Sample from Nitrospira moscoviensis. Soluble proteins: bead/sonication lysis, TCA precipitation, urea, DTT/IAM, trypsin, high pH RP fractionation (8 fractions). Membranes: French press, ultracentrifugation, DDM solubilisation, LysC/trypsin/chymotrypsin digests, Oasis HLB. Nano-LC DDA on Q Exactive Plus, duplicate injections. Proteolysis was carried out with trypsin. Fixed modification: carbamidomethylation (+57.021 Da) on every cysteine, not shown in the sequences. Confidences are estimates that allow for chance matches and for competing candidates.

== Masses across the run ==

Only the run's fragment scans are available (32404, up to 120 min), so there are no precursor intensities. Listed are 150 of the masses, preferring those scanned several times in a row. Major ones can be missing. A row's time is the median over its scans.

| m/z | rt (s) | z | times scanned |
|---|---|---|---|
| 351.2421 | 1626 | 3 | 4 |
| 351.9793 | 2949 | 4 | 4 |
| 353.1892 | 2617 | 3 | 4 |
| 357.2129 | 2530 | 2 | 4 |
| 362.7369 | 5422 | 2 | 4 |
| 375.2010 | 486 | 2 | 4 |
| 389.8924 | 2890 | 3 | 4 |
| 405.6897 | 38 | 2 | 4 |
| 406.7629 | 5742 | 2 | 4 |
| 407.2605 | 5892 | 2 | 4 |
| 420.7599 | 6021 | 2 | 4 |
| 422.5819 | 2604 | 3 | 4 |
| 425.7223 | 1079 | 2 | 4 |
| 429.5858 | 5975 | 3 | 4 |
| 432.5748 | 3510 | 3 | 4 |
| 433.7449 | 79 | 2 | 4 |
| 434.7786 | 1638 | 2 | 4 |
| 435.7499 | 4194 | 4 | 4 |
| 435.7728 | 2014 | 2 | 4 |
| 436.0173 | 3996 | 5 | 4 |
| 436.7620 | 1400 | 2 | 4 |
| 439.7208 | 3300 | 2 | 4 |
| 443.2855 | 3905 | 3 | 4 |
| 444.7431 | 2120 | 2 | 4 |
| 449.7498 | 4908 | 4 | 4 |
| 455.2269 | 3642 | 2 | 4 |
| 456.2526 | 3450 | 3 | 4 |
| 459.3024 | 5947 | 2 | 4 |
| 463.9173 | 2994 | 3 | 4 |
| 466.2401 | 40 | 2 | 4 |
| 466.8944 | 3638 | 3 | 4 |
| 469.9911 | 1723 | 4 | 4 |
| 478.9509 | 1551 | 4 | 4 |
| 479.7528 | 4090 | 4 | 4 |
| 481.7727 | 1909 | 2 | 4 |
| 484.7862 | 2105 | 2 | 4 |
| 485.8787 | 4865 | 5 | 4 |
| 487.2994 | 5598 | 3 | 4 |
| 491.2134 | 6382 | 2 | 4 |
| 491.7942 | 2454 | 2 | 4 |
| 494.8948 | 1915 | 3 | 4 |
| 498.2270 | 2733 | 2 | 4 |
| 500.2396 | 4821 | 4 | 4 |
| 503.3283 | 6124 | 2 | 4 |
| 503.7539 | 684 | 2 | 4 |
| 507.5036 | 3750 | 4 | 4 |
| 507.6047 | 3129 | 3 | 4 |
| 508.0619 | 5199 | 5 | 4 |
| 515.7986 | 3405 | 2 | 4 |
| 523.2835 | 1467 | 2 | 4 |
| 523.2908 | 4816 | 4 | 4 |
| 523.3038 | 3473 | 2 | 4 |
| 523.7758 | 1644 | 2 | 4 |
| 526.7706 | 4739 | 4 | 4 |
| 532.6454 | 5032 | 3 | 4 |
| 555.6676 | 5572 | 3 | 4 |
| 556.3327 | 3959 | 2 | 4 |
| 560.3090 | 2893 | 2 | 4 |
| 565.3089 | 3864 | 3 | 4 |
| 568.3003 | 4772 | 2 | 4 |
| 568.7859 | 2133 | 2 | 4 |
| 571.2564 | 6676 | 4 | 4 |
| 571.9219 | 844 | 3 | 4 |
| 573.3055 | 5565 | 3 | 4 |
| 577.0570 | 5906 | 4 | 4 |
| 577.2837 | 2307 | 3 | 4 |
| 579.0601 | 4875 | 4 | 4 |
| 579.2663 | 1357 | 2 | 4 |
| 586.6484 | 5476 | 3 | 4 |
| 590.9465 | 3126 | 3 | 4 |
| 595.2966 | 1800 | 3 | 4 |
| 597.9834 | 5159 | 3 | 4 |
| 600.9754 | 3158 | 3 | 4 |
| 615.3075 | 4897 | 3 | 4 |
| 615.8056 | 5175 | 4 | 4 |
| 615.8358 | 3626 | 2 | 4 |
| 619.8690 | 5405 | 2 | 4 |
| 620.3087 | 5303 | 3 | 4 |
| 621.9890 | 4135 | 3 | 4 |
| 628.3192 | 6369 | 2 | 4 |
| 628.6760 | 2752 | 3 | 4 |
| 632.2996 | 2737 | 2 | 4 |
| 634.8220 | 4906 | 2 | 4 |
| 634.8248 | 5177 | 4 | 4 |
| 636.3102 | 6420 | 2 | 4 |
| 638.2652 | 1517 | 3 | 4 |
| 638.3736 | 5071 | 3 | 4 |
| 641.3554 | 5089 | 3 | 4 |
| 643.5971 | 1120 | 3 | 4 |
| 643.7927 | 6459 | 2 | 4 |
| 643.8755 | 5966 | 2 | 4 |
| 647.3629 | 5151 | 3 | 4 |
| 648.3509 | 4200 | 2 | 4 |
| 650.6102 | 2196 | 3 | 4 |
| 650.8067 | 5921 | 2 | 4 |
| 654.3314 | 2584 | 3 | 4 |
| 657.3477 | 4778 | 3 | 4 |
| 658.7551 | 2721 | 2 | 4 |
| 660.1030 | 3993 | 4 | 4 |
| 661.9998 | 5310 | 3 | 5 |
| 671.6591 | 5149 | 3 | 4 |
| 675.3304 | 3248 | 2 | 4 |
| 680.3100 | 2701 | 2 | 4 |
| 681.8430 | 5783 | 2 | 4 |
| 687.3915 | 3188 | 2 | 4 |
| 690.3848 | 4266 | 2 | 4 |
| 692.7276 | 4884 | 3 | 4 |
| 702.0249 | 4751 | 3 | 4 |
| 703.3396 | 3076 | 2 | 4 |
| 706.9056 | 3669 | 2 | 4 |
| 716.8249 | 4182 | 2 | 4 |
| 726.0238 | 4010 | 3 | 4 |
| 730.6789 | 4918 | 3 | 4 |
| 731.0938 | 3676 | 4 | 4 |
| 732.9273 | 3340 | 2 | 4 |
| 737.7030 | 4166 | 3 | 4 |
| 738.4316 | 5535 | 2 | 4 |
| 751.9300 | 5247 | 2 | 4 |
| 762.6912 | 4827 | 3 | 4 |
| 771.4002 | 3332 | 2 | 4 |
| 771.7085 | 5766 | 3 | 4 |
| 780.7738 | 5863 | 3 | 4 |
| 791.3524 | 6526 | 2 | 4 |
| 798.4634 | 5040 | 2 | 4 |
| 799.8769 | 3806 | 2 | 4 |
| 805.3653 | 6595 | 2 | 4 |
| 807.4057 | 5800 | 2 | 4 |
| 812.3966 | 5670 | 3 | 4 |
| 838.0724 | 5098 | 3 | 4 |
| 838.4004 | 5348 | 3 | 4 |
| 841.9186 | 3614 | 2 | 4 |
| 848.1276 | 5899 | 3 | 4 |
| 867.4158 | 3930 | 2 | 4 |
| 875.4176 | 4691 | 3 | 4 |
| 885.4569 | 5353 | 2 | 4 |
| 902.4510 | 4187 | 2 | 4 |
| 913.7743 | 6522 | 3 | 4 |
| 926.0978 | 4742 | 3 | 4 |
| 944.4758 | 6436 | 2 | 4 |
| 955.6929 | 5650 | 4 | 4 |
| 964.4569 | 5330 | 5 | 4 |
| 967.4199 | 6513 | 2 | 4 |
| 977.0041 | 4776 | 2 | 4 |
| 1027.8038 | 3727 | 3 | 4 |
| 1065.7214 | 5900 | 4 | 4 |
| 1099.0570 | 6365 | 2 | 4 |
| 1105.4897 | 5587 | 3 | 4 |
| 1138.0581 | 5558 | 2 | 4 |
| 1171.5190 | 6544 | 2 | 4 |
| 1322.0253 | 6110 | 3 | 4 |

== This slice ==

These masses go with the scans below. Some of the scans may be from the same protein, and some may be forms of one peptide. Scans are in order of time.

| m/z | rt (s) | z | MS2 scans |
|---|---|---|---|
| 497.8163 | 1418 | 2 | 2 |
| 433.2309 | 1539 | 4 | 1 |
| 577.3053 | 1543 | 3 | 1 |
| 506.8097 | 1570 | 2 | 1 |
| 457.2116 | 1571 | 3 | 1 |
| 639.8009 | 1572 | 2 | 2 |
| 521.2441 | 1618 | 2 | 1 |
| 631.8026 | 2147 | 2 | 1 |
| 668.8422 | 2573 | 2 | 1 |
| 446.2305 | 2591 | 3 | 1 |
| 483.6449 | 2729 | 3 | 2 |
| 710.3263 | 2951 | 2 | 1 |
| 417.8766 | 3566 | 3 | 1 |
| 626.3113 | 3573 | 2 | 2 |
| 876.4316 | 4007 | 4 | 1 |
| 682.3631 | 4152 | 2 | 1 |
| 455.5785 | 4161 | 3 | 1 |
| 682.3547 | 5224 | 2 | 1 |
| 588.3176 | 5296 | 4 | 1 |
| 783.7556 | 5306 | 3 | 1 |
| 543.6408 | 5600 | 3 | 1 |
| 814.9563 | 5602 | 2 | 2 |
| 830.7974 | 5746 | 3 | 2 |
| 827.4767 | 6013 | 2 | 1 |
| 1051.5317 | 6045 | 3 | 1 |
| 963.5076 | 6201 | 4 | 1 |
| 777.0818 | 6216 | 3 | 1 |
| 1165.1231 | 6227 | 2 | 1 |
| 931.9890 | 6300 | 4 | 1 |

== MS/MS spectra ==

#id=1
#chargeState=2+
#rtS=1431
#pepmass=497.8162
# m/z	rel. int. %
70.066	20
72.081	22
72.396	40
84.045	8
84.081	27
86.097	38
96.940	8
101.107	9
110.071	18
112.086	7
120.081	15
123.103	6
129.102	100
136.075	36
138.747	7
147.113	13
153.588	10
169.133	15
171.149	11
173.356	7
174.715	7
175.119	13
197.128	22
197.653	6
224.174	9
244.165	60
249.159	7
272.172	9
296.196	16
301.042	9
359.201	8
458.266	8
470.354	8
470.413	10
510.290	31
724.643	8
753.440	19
Leading candidate: KIPVVVDPK
Certainty: 0.99
Protein: D-beta-D-heptose 7-phosphate kinase, domain I of bifunctional protein HldE (rfaEa, A0A0K2GFG7)
Peak labels: 70.066 immonium P, 72.081 immonium V, 84.081 immonium K-NH3, 86.097 immonium L/I, 101.107 a1+, 129.102 y1-H2O+, 147.113 y1+, 224.174 b2-H2O+, 244.165 y2+, 296.196 int PVV, 458.266 y4+, 510.290 int PVVVD, 753.440 y7+

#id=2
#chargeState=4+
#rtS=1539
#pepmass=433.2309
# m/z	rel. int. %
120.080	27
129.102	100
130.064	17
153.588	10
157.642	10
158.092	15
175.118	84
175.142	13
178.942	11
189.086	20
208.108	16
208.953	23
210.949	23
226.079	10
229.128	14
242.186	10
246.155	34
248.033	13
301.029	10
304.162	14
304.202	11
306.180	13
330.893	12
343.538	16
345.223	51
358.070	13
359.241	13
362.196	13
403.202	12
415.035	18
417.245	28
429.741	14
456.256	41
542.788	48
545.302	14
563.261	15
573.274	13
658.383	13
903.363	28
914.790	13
Leading candidate: LKEETEREELQVAR
Certainty: 0.90
Protein: TRAM domain-containing protein (NITMOv2_3471, A0A0K2GFY0)
Peak labels: 158.092 y1-NH3+, 175.118 y1+, 229.128 y2-NH3+, 242.186 b2+, 246.155 y2+, 345.223 y3+, 456.256 y4-NH3+

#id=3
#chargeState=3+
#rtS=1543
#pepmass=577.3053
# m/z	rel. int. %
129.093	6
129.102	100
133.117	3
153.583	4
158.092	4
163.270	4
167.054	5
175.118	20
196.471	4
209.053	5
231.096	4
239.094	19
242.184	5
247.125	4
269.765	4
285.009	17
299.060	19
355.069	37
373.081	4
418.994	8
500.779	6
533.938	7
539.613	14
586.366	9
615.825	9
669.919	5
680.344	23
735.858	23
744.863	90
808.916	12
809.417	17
Leading candidate: LKEETEREELQVAR
Certainty: 0.99
Protein: TRAM domain-containing protein (NITMOv2_3471, A0A0K2GFY0)
Peak labels: 158.092 y1-NH3+, 175.118 y1+, 231.096 int ET, 242.184 b2+, 500.779 y8++, 539.613 y13+++, 586.366 y5+, 615.825 y10++, 680.344 y11++, 735.858 y12-H2O++, 744.863 y12++, 808.916 y13++, 809.417 y13++ iso1

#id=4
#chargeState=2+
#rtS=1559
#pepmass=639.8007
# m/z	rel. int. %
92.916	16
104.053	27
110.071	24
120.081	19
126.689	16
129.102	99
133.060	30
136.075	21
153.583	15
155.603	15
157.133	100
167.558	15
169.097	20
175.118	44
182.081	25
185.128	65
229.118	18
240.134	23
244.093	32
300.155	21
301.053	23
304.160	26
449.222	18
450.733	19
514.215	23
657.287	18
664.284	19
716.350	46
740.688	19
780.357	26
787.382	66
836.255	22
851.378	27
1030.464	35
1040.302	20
Leading candidate: ALDQATM[+15.9949]VEER
Certainty: 0.99
Protein: Imidazoleglycerol-phosphate dehydratase (hisB, A0A0K2G8G2)
Peak labels: 104.053 immonium M, 157.133 a2+, 175.118 y1+, 185.128 b2+, 300.155 b3+, 304.160 y2+, 780.357 y6+, 851.378 y7+

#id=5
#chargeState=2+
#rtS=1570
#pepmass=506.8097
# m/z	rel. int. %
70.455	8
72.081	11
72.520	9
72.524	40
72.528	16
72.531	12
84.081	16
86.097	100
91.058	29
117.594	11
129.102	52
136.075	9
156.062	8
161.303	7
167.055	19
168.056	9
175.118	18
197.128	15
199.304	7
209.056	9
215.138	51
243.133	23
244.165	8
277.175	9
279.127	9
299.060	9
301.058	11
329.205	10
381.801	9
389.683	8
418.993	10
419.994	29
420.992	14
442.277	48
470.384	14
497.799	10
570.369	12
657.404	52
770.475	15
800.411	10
Leading candidate: ELLSKPGLR
Certainty: 0.99
Protein: Ribonuclease VapC (vapC, A0A0K2G8M8)
Peak labels: 84.081 immonium K-NH3, 86.097 immonium L/I, 175.118 y1+, 215.138 a2+, 243.133 b2+, 329.205 y6++, 442.277 y4+, 497.799 precursor-H2O++, 570.369 y5+, 657.404 y6+

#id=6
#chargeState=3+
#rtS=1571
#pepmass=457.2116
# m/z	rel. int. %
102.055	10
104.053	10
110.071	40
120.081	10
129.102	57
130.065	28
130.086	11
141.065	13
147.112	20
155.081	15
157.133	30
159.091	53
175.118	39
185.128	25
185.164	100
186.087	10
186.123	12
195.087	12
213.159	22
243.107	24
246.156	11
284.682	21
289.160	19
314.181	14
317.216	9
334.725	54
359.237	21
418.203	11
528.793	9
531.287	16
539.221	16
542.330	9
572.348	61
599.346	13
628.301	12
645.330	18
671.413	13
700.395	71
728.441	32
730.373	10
Leading candidate: HGESQWNLENR
Certainty: 0.99
Protein: 2,3-bisphosphoglycerate-dependent phosphoglycerate mutase (gpmA, A0A0K2G771)
Peak labels: 102.055 immonium E, 110.071 immonium H, 159.091 immonium W, 175.118 y1+, 195.087 b2+, 289.160 y2+, 418.203 y3+, 531.287 y4+, 539.221 b5+, 628.301 y5-NH3+, 645.330 y5+
Looks chimeric with: LVTGGPAGLK, 2+, precursor 456.78. Ions: 147.112 y1+, 213.159 b2+, 317.216 y3+, 542.330 y6+, 599.346 y7+, 700.395 y8+

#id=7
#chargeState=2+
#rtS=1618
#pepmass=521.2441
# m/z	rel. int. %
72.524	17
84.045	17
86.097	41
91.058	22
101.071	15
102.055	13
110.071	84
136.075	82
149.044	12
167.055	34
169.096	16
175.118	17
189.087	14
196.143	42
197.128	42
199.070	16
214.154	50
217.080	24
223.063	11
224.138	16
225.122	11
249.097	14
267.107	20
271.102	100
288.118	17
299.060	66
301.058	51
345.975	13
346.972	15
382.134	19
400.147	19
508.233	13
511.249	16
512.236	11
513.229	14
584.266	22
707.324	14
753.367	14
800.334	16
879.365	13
Leading candidate: QLSEALEHD
Certainty: 0.99
Protein: D-beta-D-heptose 7-phosphate kinase, domain I of bifunctional protein HldE (rfaEa, A0A0K2GFG7)
Peak labels: 84.045 immonium E-H2O, 86.097 immonium L/I, 101.071 a1+, 102.055 immonium E, 110.071 immonium H, 189.087 int SE-CO, 199.070 int SE-H2O, 214.154 a2+, 217.080 int SE, 224.138 b2-H2O+, 225.122 b2-NH3+, 249.097 int EH-H2O, 267.107 int EH, 271.102 y2+, 288.118 int SEA, 382.134 y3-H2O+, 400.147 y3+, 511.249 b5-H2O+, 512.236 precursor-H2O++, 513.229 y4+, 584.266 y5+, 753.367 b7-H2O+, 800.334 y7+

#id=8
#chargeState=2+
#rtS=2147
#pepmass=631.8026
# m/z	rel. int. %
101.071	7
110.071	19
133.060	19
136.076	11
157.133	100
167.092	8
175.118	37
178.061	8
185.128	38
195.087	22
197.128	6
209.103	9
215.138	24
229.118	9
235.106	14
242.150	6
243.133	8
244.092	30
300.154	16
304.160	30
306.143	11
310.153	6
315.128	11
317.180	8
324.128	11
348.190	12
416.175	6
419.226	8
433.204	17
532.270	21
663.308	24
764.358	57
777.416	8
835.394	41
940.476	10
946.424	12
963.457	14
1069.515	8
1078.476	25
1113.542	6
Compared with scan 4, the neutral mass is about 16.00 Da lighter. The peaks in common include scan 4's b2+, b3+, y1+ and y2+. Shifted by that mass: that scan's y6+ to 764.358, y7+ to 835.394.
Leading candidate: ALDQATMVEER
Certainty: 0.99
Protein: Imidazoleglycerol-phosphate dehydratase (hisB, A0A0K2G8G2)
Peak labels: 101.071 immonium Q, 157.133 a2+, 175.118 y1+, 185.128 b2+, 229.118 int LD, 244.092 int DQ, 300.154 b3+, 304.160 y2+, 315.128 int DQA, 416.175 y3-NH3+, 433.204 y3+, 532.270 y4+, 663.308 y5+, 764.358 y6+, 835.394 y7+, 946.424 y8-NH3+, 963.457 y8+, 1078.476 y9+

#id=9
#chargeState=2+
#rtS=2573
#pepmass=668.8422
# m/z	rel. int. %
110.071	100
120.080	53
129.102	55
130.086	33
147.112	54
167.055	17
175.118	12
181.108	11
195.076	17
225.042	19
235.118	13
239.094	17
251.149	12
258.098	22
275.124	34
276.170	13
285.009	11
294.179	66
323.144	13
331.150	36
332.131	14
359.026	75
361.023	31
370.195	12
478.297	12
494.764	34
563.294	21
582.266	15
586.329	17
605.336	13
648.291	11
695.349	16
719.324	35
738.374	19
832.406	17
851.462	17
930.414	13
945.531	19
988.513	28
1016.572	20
Leading candidate: NPHHIMEAIFK
Certainty: 0.99
Protein: Imidazoleglycerol-phosphate dehydratase (hisB, A0A0K2G8G2)
Peak labels: 110.071 immonium H, 120.080 immonium F, 129.102 y1-H2O+, 130.086 y1-NH3+, 147.112 y1+, 195.076 b2-NH3+, 235.118 int PH, 251.149 int HI, 275.124 int HH, 276.170 y2-H2O+, 294.179 y2+, 331.150 b3-H2O+, 332.131 b3-NH3+, 478.297 y4+, 494.764 y8++, 563.294 y9++, 582.266 b5-NH3+, 738.374 y6+, 851.462 y7+, 930.414 b8+, 988.513 y8+

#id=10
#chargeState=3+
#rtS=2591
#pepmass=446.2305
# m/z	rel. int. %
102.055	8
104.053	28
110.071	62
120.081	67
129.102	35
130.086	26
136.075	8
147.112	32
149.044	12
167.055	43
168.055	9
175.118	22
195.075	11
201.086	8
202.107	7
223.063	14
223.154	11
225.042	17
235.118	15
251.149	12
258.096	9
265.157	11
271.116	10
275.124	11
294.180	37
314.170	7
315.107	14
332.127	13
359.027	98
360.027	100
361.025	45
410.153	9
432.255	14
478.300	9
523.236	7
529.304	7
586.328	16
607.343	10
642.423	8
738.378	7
The same neutral mass as scan 9, in a different charge state and at about the same time. Recurring here: that scan's y1+, y2+, y4+ and y6+.
Leading candidate: NPHHIMEAIFK
Certainty: 0.99
Protein: Imidazoleglycerol-phosphate dehydratase (hisB, A0A0K2G8G2)
Peak labels: 102.055 immonium E, 104.053 immonium M, 110.071 immonium H, 120.081 immonium F, 129.102 y1-H2O+, 130.086 y1-NH3+, 147.112 y1+, 195.075 b2-NH3+, 294.180 y2+, 314.170 int EAI, 332.127 int MEA, 478.300 y4+, 607.343 y5+, 738.378 y6+

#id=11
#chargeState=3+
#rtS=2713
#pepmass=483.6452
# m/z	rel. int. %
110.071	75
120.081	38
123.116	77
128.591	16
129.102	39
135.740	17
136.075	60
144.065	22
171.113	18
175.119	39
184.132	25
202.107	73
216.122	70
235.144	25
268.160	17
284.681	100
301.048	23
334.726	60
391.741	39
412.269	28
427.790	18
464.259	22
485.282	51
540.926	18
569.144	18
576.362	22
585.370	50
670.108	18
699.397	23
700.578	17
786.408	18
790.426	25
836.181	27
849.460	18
Leading candidate: unassigned

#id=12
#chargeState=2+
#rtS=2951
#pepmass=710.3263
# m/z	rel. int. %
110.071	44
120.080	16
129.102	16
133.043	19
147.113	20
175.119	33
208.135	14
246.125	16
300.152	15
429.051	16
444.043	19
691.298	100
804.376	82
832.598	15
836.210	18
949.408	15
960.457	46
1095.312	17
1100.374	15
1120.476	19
Leading candidate: ADLCGVIGADESGR
Certainty: 0.90
Protein: D-beta-D-heptose 7-phosphate kinase, domain I of bifunctional protein HldE (rfaEa, A0A0K2GFG7)
Peak labels: 133.043 immonium C(cam), 175.119 y1+, 300.152 b3+, 691.298 y7+, 804.376 y8+, 960.457 y10+, 1120.476 y11+

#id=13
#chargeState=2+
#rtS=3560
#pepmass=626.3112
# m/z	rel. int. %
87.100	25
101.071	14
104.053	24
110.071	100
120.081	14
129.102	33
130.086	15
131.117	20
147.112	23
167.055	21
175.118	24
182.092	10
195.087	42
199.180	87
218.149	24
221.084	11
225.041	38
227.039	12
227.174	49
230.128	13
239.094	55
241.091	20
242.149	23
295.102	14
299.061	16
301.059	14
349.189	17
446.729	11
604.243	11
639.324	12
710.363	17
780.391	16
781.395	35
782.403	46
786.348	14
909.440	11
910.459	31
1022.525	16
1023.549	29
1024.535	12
Leading candidate: HGFFDVTVMAK
Certainty: 0.99
Protein: Imidazoleglycerol-phosphate dehydratase (hisB, A0A0K2G8G2)
Peak labels: 104.053 immonium M, 110.071 immonium H, 120.081 immonium F, 129.102 y1-H2O+, 130.086 y1-NH3+, 147.112 y1+, 195.087 b2+, 218.149 y2+, 349.189 y3+, 446.729 y8-H2O++, 604.243 b5+, 786.348 b7-H2O+, 910.459 y8+

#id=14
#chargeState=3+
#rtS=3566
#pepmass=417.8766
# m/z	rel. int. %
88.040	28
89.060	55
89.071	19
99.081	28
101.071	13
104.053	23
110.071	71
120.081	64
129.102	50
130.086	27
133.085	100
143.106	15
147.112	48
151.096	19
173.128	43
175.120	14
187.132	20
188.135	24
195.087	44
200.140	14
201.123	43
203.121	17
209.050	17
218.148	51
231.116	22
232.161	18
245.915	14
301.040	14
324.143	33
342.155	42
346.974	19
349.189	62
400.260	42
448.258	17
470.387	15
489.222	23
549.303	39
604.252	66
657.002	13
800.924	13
The same neutral mass as scan 13, in a different charge state and at about the same time. Recurring here: that scan's b2+, b5+, y1+, y2+ and y3+.
Leading candidate: HGFFDVTVMAK
Certainty: 0.99
Protein: Imidazoleglycerol-phosphate dehydratase (hisB, A0A0K2G8G2)
Peak labels: 88.040 immonium D, 104.053 immonium M, 110.071 immonium H, 120.081 immonium F, 129.102 y1-H2O+, 130.086 y1-NH3+, 147.112 y1+, 195.087 b2+, 200.140 y2-H2O+, 201.123 y2-NH3+, 203.121 int VM-CO, 218.148 y2+, 231.116 int VM, 324.143 b3-H2O+, 342.155 b3+, 349.189 y3+, 448.258 y4+, 489.222 b4+, 549.303 y5+, 604.252 b5+

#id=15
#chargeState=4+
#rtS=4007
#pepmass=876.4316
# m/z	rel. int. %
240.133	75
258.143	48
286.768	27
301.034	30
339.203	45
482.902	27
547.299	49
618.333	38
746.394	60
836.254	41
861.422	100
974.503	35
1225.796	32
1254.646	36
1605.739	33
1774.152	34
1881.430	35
Leading candidate: GVTVITPNHLEATQAAGVHGDDNQTIDQAGAMIR at M+2
Certainty: 0.45
Close rivals: GVTVITPNHLEATQAAGVHGDDN[+0.9840]QTIDQAGAMIR at M+1 (0.05); GVTVITPN[+0.9840]HLEATQAAGVHGDDNQTIDQAGAMIR at M+1 (0.05)
The 1 Da shift has two readings: isotope or deamidation.
Protein: D-beta-D-heptose 7-phosphate kinase, domain I of bifunctional protein HldE (rfaEa, A0A0K2GFG7), if the peptide is right
Peak labels (top candidate): 240.133 b3-H2O+, 258.143 b3+, 339.203 b4-H2O+, 547.299 y5+, 618.333 y6+, 746.394 y7+, 861.422 y8+, 974.503 y9+

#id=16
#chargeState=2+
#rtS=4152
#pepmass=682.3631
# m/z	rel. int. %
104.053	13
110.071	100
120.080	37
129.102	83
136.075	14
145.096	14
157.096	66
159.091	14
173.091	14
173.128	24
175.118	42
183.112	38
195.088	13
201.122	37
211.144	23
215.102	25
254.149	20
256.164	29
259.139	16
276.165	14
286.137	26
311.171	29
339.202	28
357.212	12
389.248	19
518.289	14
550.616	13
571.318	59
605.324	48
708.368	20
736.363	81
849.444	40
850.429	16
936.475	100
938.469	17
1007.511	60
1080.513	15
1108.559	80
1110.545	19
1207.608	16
Leading candidate: GVVTASLMSEITR
Certainty: 0.99
Protein: D-beta-D-heptose 7-phosphate kinase, domain I of bifunctional protein HldE (rfaEa, A0A0K2GFG7)
Peak labels: 104.053 immonium M, 129.102 a2+, 145.096 int TA-CO, 157.096 b2+, 173.091 int TA, 173.128 int VT-CO, 175.118 y1+, 183.112 int VT-H2O, 201.122 int VT, 256.164 b3+, 259.139 y2-NH3+, 276.165 y2+, 339.202 b4-H2O+, 357.212 b4+, 389.248 y3+, 518.289 y4+, 605.324 y5+, 736.363 y6+, 849.444 y7+, 936.475 y8+, 1007.511 y9+, 1108.559 y10+

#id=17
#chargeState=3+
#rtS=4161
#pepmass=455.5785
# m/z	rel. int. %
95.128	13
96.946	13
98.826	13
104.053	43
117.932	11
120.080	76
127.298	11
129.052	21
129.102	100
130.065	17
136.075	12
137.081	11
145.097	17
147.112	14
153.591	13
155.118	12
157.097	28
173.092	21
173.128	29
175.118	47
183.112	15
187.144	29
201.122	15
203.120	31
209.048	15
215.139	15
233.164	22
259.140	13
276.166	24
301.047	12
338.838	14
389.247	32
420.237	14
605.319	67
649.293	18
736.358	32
Leading candidate: GVVTASLMSEITR at M+1
Certainty: 0.99
Protein: D-beta-D-heptose 7-phosphate kinase, domain I of bifunctional protein HldE (rfaEa, A0A0K2GFG7)
Peak labels: 104.053 immonium M, 129.102 a2+, 145.097 int TA-CO, 157.097 b2+, 173.092 int TA, 173.128 int VT-CO, 175.118 y1+, 183.112 int VT-H2O, 187.144 int IT-CO, 201.122 int VT, 215.139 int IT, 259.140 y2-NH3+, 276.166 y2+, 389.247 y3+, 605.319 y5+, 736.358 y6+

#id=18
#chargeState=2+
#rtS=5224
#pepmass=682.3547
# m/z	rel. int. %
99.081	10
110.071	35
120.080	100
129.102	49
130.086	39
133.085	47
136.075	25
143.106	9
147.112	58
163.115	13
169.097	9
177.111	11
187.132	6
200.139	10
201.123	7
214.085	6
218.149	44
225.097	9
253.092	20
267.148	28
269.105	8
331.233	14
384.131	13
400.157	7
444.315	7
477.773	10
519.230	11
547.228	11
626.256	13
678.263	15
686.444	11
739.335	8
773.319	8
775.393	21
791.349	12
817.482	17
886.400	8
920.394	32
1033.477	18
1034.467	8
Leading candidate: FFDHMLELLAK
Certainty: 0.99
Protein: Imidazoleglycerol-phosphate dehydratase (hisB, A0A0K2G8G2)
Peak labels: 110.071 immonium H, 120.080 immonium F, 129.102 y1-H2O+, 130.086 y1-NH3+, 147.112 y1+, 200.139 y2-H2O+, 201.123 y2-NH3+, 218.149 y2+, 225.097 int DH-CO, 253.092 int DH, 267.148 a2+, 269.105 int HM, 331.233 y3+, 384.131 int DHM, 400.157 int FDH, 444.315 y4+, 477.773 y8++, 519.230 a4+, 547.228 b4+, 678.263 b5+, 686.444 y6+, 791.349 b6+, 817.482 y7+, 920.394 b7+, 1033.477 b8+

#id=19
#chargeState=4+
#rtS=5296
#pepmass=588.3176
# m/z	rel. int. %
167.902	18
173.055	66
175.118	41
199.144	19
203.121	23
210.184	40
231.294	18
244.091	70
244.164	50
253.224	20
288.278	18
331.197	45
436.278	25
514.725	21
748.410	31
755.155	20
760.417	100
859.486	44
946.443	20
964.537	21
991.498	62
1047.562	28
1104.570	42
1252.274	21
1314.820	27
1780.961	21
Leading candidate: DGAILANHAAGIVVGMVGTATVSPK at M+1
Certainty: 0.90
Protein: D-beta-D-heptose 7-phosphate kinase, domain I of bifunctional protein HldE (rfaEa, A0A0K2GFG7)
Peak labels: 173.055 b2+, 199.144 int VV, 244.091 b3+, 244.164 y2+, 331.197 y3+, 760.417 y8+, 859.486 y9+, 991.498 b11+, 1047.562 y11+, 1104.570 b12+

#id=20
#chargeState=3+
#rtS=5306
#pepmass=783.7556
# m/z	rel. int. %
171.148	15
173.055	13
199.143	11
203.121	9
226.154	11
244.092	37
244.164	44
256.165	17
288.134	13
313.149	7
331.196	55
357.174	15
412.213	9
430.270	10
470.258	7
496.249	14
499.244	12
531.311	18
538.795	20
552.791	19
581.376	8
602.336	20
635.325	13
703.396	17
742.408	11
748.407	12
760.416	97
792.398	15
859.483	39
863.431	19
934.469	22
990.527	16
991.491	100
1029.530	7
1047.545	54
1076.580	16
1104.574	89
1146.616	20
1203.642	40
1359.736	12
Leading candidate: DGAILANHAAGIVVGMVGTATVSPK
Certainty: 0.99
Protein: D-beta-D-heptose 7-phosphate kinase, domain I of bifunctional protein HldE (rfaEa, A0A0K2GFG7)
Peak labels: 171.148 int VV-CO, 173.055 b2+, 199.143 int VV, 226.154 y2-H2O+, 244.092 b3+, 244.164 y2+, 256.165 int VVG, 288.134 int VGM, 331.196 y3+, 357.174 b4+, 470.258 b5+, 496.249 b11++, 531.311 y5+, 552.791 b12++, 703.396 y7+, 742.408 y8-H2O+, 760.416 y8+, 792.398 b8+, 859.483 y9+, 863.431 b9+, 934.469 b10+, 990.527 y10+, 991.491 b11+, 1029.530 y11-H2O+, 1047.545 y11+, 1076.580 a12+, 1104.574 b12+, 1146.616 y12+, 1203.642 b13+, 1359.736 b15+

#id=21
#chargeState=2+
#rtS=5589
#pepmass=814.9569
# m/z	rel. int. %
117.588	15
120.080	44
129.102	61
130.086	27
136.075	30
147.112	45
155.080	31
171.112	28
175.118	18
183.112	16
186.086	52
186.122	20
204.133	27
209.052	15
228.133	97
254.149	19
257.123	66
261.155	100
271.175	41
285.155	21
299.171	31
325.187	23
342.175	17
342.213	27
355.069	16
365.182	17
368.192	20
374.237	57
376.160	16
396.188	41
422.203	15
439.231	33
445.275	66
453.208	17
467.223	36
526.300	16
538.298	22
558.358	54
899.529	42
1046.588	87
Leading candidate: LGGAANVFNNILALGGK
Certainty: 0.99
Protein: D-beta-D-heptose 7-phosphate kinase, domain I of bifunctional protein HldE (rfaEa, A0A0K2GFG7)
Peak labels: 120.080 immonium F, 129.102 y1-H2O+, 130.086 y1-NH3+, 147.112 y1+, 171.112 b2+, 186.086 int AN, 186.122 y2-H2O+, 204.133 y2+, 228.133 b3+, 257.123 int AAN, 261.155 y3+, 271.175 a4+, 285.155 int ANV, 299.171 b4+, 342.175 int NNI, 374.237 y4+, 376.160 int FNN, 445.275 y5+, 467.223 b6-NH3+, 558.358 y6+, 899.529 y9+, 1046.588 y10+

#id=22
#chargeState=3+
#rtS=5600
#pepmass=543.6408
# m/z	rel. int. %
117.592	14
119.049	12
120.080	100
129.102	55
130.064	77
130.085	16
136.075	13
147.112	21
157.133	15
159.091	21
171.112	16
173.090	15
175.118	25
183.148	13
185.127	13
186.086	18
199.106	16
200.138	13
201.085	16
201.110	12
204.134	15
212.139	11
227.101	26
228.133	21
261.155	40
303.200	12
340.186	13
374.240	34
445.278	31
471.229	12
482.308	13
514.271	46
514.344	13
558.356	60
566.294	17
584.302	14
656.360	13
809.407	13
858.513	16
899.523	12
Same neutral mass as scan 21, at another charge and at about the same time. Recurring here: that scan's b3+, y1+, y2+, y3+, y4+, y5+, y6+ and y9+.
Leading candidate: LGGAANVFNNILALGGK
Certainty: 0.99
Protein: D-beta-D-heptose 7-phosphate kinase, domain I of bifunctional protein HldE (rfaEa, A0A0K2GFG7)
Peak labels: 120.080 immonium F, 129.102 y1-H2O+, 130.085 y1-NH3+, 147.112 y1+, 157.133 int LA-CO, 171.112 b2+, 185.127 int LA, 186.086 int AN, 200.138 a3+, 204.134 y2+, 228.133 b3+, 261.155 y3+, 374.240 y4+, 445.278 y5+, 558.356 y6+, 566.294 b7-NH3+, 899.523 y9+

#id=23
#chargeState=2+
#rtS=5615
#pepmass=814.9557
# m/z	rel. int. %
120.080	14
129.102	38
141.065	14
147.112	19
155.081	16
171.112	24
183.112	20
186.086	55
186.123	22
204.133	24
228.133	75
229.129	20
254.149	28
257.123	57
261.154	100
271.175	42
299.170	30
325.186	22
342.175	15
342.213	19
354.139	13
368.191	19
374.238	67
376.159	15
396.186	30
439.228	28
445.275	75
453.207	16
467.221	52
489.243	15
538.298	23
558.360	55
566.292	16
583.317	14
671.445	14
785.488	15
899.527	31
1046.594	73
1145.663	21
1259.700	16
The same precursor as scan 21 and at about the same time. Recurring here: that scan's y1+, y2+, y3+, y4+, y5+, y6+, y9+ and y10+.
Leading candidate: LGGAANVFNNILALGGK
Certainty: 0.99
Protein: D-beta-D-heptose 7-phosphate kinase, domain I of bifunctional protein HldE (rfaEa, A0A0K2GFG7)
Peak labels: 120.080 immonium F, 129.102 y1-H2O+, 147.112 y1+, 171.112 b2+, 186.086 int AN, 186.123 y2-H2O+, 204.133 y2+, 228.133 b3+, 257.123 int AAN, 261.154 y3+, 271.175 a4+, 299.170 b4+, 342.175 int NNI, 374.238 y4+, 376.159 int FNN, 445.275 y5+, 467.221 b6-NH3+, 489.243 int FNNI, 558.360 y6+, 566.292 b7-NH3+, 583.317 b7+, 671.445 y7+, 785.488 y8+, 899.527 y9+, 1046.594 y10+, 1145.663 y11+, 1259.700 y12+

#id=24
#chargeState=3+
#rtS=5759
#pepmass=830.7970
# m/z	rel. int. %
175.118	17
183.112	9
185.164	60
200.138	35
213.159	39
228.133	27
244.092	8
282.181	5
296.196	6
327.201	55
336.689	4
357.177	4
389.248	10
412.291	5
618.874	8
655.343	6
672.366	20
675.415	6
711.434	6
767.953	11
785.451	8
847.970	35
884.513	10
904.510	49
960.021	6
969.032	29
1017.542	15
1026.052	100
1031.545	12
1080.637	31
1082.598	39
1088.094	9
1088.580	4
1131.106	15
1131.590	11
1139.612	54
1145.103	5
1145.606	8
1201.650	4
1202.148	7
Leading candidate: VLNINELCNALRPVVLPGETIR
Certainty: 0.99
Protein: TRAM domain-containing protein (NITMOv2_3471, A0A0K2GFY0)
Peak labels: 175.118 y1+, 185.164 a2+, 200.138 int LN-CO, 213.159 b2+, 228.133 int LN, 244.092 int NE, 296.196 int PVV, 327.201 b3+, 336.689 y6++, 357.177 int INE, 389.248 y3+, 618.874 y11++, 655.343 y6-NH3+, 672.366 y6+, 675.415 y12++, 767.953 y14++, 785.451 y7+, 847.970 y15++, 884.513 y8+, 904.510 y16++, 960.021 y17-H2O++, 969.032 y17++, 1017.542 y18-NH3++, 1026.052 y18++, 1080.637 y10+, 1082.598 y19++, 1131.106 y20-NH3++, 1139.612 y20++

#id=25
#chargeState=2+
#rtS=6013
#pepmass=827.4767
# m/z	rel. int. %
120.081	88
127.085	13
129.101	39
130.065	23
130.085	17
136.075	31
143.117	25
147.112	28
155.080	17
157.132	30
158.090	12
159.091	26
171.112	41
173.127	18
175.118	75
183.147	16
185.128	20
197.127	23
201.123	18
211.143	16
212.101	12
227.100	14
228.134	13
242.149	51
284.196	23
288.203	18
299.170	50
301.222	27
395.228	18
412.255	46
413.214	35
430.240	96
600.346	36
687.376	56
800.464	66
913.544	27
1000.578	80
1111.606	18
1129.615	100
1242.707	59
Leading candidate: IGLQIESLLSGLPGTR
Certainty: 0.99
Protein: Copper/silver efflux system, membrane component (cusA, A0A0K2GEE0)
Peak labels: 127.085 int PG-CO, 143.117 a2+, 155.080 int PG, 158.090 y1-NH3+, 171.112 b2+, 173.127 int SL-CO, 175.118 y1+, 183.147 int LP-CO, 201.123 int SL, 211.143 int LP, 242.149 int LQ, 284.196 b3+, 299.170 int GLQ, 395.228 b4-NH3+, 412.255 b4+, 413.214 y4-NH3+, 430.240 y4+, 600.346 y6+, 687.376 y7+, 800.464 y8+, 913.544 y9+, 1000.578 y10+, 1111.606 y11-H2O+, 1129.615 y11+, 1242.707 y12+

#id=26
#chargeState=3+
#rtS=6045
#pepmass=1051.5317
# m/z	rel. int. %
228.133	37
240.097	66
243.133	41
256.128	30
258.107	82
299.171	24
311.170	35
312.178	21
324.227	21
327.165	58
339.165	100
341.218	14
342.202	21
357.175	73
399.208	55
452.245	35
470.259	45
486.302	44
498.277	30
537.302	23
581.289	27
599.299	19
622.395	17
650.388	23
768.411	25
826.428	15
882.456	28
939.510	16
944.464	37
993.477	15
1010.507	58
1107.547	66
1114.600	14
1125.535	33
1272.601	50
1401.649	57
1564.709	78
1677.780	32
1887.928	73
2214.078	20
Leading candidate: EQVLELNIPTGAPLLYEFDQNGNVVSHR
Certainty: 0.99
Protein: 2,3-bisphosphoglycerate-dependent phosphoglycerate mutase (gpmA, A0A0K2G771)
Peak labels: 228.133 int QV, 240.097 b2-H2O+, 243.133 int LE, 256.128 int PTG, 258.107 b2+, 312.178 y2+, 324.227 int PLL, 327.165 int PTGA, 339.165 b3-H2O+, 341.218 int QVL, 342.202 int VLE, 357.175 b3+, 399.208 y3+, 452.245 b4-H2O+, 470.259 b4+, 498.277 y4+, 537.302 int PTGAPL, 581.289 b5-H2O+, 599.299 b5+, 768.411 y7+, 826.428 b7+, 882.456 y8+, 939.510 b8+, 944.464 y16++, 993.477 y9-NH3+, 1010.507 y9+, 1107.547 y20++, 1125.535 y10+, 1272.601 y11+, 1401.649 y12+, 1564.709 y13+, 1677.780 y14+, 1887.928 y16+, 2214.078 y20+

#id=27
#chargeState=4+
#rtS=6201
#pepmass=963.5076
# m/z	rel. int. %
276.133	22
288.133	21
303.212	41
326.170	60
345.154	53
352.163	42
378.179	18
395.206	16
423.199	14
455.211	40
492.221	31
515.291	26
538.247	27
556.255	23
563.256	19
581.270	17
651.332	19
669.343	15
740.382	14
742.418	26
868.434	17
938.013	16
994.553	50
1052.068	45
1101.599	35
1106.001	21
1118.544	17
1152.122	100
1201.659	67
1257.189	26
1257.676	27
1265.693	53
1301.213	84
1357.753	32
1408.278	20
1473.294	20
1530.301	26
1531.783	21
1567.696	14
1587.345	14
Leading candidate: FGFASAPLDETLAQVTVDLSGRPFLVYNVNLPDRK at M+1
Certainty: 0.99
Protein: Imidazoleglycerol-phosphate dehydratase (hisB, A0A0K2G8G2)
Peak labels: 276.133 int GFA, 303.212 y2+, 326.170 int PLD, 352.163 b3+, 395.206 a4+, 423.199 b4+, 455.211 int PLDE, 492.221 b5-H2O+, 515.291 y4+, 563.256 b6-H2O+, 581.270 b6+, 669.343 int PLDETL, 742.418 y6+, 938.013 y16++, 994.553 y17++, 1052.068 y18++, 1101.599 y19++, 1152.122 y20++, 1201.659 y21++, 1257.189 y22-NH3++, 1265.693 y22++, 1301.213 y23++, 1357.753 y24++, 1408.278 y25++, 1530.301 y27++

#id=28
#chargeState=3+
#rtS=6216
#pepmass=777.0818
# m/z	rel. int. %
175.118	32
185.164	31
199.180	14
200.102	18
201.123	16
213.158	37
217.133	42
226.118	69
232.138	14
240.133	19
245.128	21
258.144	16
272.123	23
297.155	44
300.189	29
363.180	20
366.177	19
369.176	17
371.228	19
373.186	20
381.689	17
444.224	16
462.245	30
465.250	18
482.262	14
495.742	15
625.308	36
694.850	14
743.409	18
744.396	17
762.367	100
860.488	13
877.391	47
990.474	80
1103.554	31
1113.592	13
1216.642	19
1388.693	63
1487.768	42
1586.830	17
Leading candidate: FPQASVLVVGDLILDHYVMGR
Certainty: 0.99
Protein: D-beta-D-heptose 7-phosphate kinase, domain I of bifunctional protein HldE (rfaEa, A0A0K2GFG7)
Peak labels: 175.118 y1+, 185.164 int VL-CO, 200.102 int QA, 213.158 int VL, 217.133 a2+, 226.118 int PQ, 232.138 y2+, 240.133 int ASV-H2O, 245.128 b2+, 258.144 int ASV, 272.123 int VGD, 297.155 int PQA, 300.189 int SVL, 363.180 y3+, 366.177 int LDH, 371.228 int ASVL, 373.186 b3+, 381.689 y6++, 444.224 b4+, 462.245 y4+, 495.742 y8++, 625.308 y5+, 694.850 y12++, 743.409 b7+, 744.396 y13++, 762.367 y6+, 877.391 y7+, 990.474 y8+, 1103.554 y9+, 1113.592 b11+, 1216.642 y10+, 1388.693 y12+, 1487.768 y13+, 1586.830 y14+

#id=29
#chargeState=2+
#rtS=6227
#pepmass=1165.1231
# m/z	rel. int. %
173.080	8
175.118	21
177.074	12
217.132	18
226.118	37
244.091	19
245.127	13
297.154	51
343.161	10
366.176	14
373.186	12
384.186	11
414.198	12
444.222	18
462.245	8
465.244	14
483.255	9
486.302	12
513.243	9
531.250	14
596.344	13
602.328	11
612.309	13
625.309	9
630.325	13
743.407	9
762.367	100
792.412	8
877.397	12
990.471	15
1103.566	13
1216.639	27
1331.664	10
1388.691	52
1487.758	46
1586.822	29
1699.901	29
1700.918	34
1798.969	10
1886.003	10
The same neutral mass as scan 28, at another charge and at about the same time. Shared peaks include scan 28's y6+, y7+, y8+, y9+, y10+, y12+, y13+ and y14+.
Leading candidate: FPQASVLVVGDLILDHYVMGR
Certainty: 0.99
Protein: D-beta-D-heptose 7-phosphate kinase, domain I of bifunctional protein HldE (rfaEa, A0A0K2GFG7)
Peak labels: 175.118 y1+, 217.132 a2+, 226.118 int PQ, 245.127 b2+, 297.154 int PQA, 366.176 int LDH, 373.186 b3+, 384.186 int PQAS, 444.222 b4+, 462.245 y4+, 483.255 int PQASV, 513.243 b5-H2O+, 531.250 b5+, 602.328 a6+, 612.309 b6-H2O+, 625.309 y5+, 630.325 b6+, 743.407 b7+, 762.367 y6+, 877.397 y7+, 990.471 y8+, 1103.566 y9+, 1216.639 y10+, 1331.664 y11+, 1388.691 y12+, 1487.758 y13+, 1586.822 y14+, 1699.901 y15+, 1700.918 y15+ iso1, 1798.969 y16+, 1886.003 y17+

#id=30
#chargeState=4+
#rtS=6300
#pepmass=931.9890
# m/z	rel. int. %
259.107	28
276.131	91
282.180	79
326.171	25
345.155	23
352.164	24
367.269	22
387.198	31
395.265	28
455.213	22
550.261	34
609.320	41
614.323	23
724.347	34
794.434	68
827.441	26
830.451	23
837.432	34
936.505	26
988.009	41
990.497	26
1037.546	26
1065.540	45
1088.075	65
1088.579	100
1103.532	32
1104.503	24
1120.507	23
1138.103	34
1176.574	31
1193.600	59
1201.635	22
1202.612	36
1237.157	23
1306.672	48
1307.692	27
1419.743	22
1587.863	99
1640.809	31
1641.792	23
Leading candidate: FGFASAPLDETLAQVTVDLSGRPFLVYNVNLPDR at M+3
Certainty: 0.90
Protein: Imidazoleglycerol-phosphate dehydratase (hisB, A0A0K2G8G2)
Peak labels: 276.131 int GFA, 282.180 int APL, 326.171 int PLD, 352.164 b3+, 387.198 y3+, 455.213 int PLDE, 614.323 y5+, 827.441 y7+, 830.451 y14++, 988.009 y17++, 990.497 y8+, 1037.546 y18++, 1088.075 y19++, 1088.579 y19++ iso1, 1201.635 y21++, 1237.157 y22++

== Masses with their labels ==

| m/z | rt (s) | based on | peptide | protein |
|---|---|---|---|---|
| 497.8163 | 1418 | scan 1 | KIPVVVDPK | rfaEa |
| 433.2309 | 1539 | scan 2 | LKEETEREELQVAR | TRAM domain-containing protein (A0A0K2GFY0) |
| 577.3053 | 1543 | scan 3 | LKEETEREELQVAR | TRAM domain-containing protein (A0A0K2GFY0) |
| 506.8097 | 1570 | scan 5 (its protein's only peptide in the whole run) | ELLSKPGLR | vapC (rests on one peptide) |
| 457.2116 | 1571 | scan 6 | HGESQWNLENR | gpmA |
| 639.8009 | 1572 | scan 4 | ALDQATM[+15.9949]VEER | hisB |
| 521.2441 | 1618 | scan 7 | QLSEALEHD | rfaEa |
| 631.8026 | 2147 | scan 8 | ALDQATMVEER | hisB |
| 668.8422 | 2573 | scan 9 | NPHHIMEAIFK | hisB |
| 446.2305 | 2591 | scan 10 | NPHHIMEAIFK | hisB |
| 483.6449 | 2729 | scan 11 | unassigned | - |
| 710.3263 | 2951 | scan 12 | ADLCGVIGADESGR | rfaEa |
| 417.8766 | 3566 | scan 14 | HGFFDVTVMAK | hisB |
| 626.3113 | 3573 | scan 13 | HGFFDVTVMAK | hisB |
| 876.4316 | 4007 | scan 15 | GVTVITPNHLEATQAAGVHGDDNQTIDQAGAMIR at M+2 (only a guess) | rfaEa, if the peptide is right |
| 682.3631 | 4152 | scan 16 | GVVTASLMSEITR | rfaEa |
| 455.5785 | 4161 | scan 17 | GVVTASLMSEITR at M+1 | rfaEa |
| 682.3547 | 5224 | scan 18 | FFDHMLELLAK | hisB |
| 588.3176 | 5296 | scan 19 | DGAILANHAAGIVVGMVGTATVSPK at M+1 | rfaEa |
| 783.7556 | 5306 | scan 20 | DGAILANHAAGIVVGMVGTATVSPK | rfaEa |
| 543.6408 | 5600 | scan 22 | LGGAANVFNNILALGGK | rfaEa |
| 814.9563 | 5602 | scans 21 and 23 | LGGAANVFNNILALGGK | rfaEa |
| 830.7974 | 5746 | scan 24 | VLNINELCNALRPVVLPGETIR | TRAM domain-containing protein (A0A0K2GFY0) |
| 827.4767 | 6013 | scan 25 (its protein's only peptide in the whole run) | IGLQIESLLSGLPGTR | cusA (rests on one peptide) |
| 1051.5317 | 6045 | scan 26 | EQVLELNIPTGAPLLYEFDQNGNVVSHR | gpmA |
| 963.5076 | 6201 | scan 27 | FGFASAPLDETLAQVTVDLSGRPFLVYNVNLPDRK at M+1 | hisB |
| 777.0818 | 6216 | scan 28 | FPQASVLVVGDLILDHYVMGR | rfaEa |
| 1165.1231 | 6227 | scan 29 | FPQASVLVVGDLILDHYVMGR | rfaEa |
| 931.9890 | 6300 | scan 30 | FGFASAPLDETLAQVTVDLSGRPFLVYNVNLPDR at M+3 | hisB |

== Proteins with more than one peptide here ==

- Scans 1, 7, 12, 16, 17, 19, 20, 21, 22, 23, 28 and 29: 7 peptides of D-beta-D-heptose 7-phosphate kinase, domain I of bifunctional protein HldE (rfaEa, A0A0K2GFG7). These scans cover residues 25-45, 67-97, 175-187, 193-201 and 305-338 of its 338 residues. Scan 15 may belong here too.
- Scans 2, 3 and 24: 2 peptides of TRAM domain-containing protein (NITMOv2_3471, A0A0K2GFY0). These scans cover residues 250-271 and 327-340 of its 341 residues.
- Scans 4, 8, 9, 10, 13, 14, 18, 27 and 30: 6 peptides of Imidazoleglycerol-phosphate dehydratase (hisB, A0A0K2G8G2). These scans cover residues 41-62, 97-131, 164-174 and 179-189 of its 201 residues.
- Scans 6 and 26: 2 peptides of 2,3-bisphosphoglycerate-dependent phosphoglycerate mutase (gpmA, A0A0K2G771). These scans cover residues 9-19 and 172-199 of its 201 residues.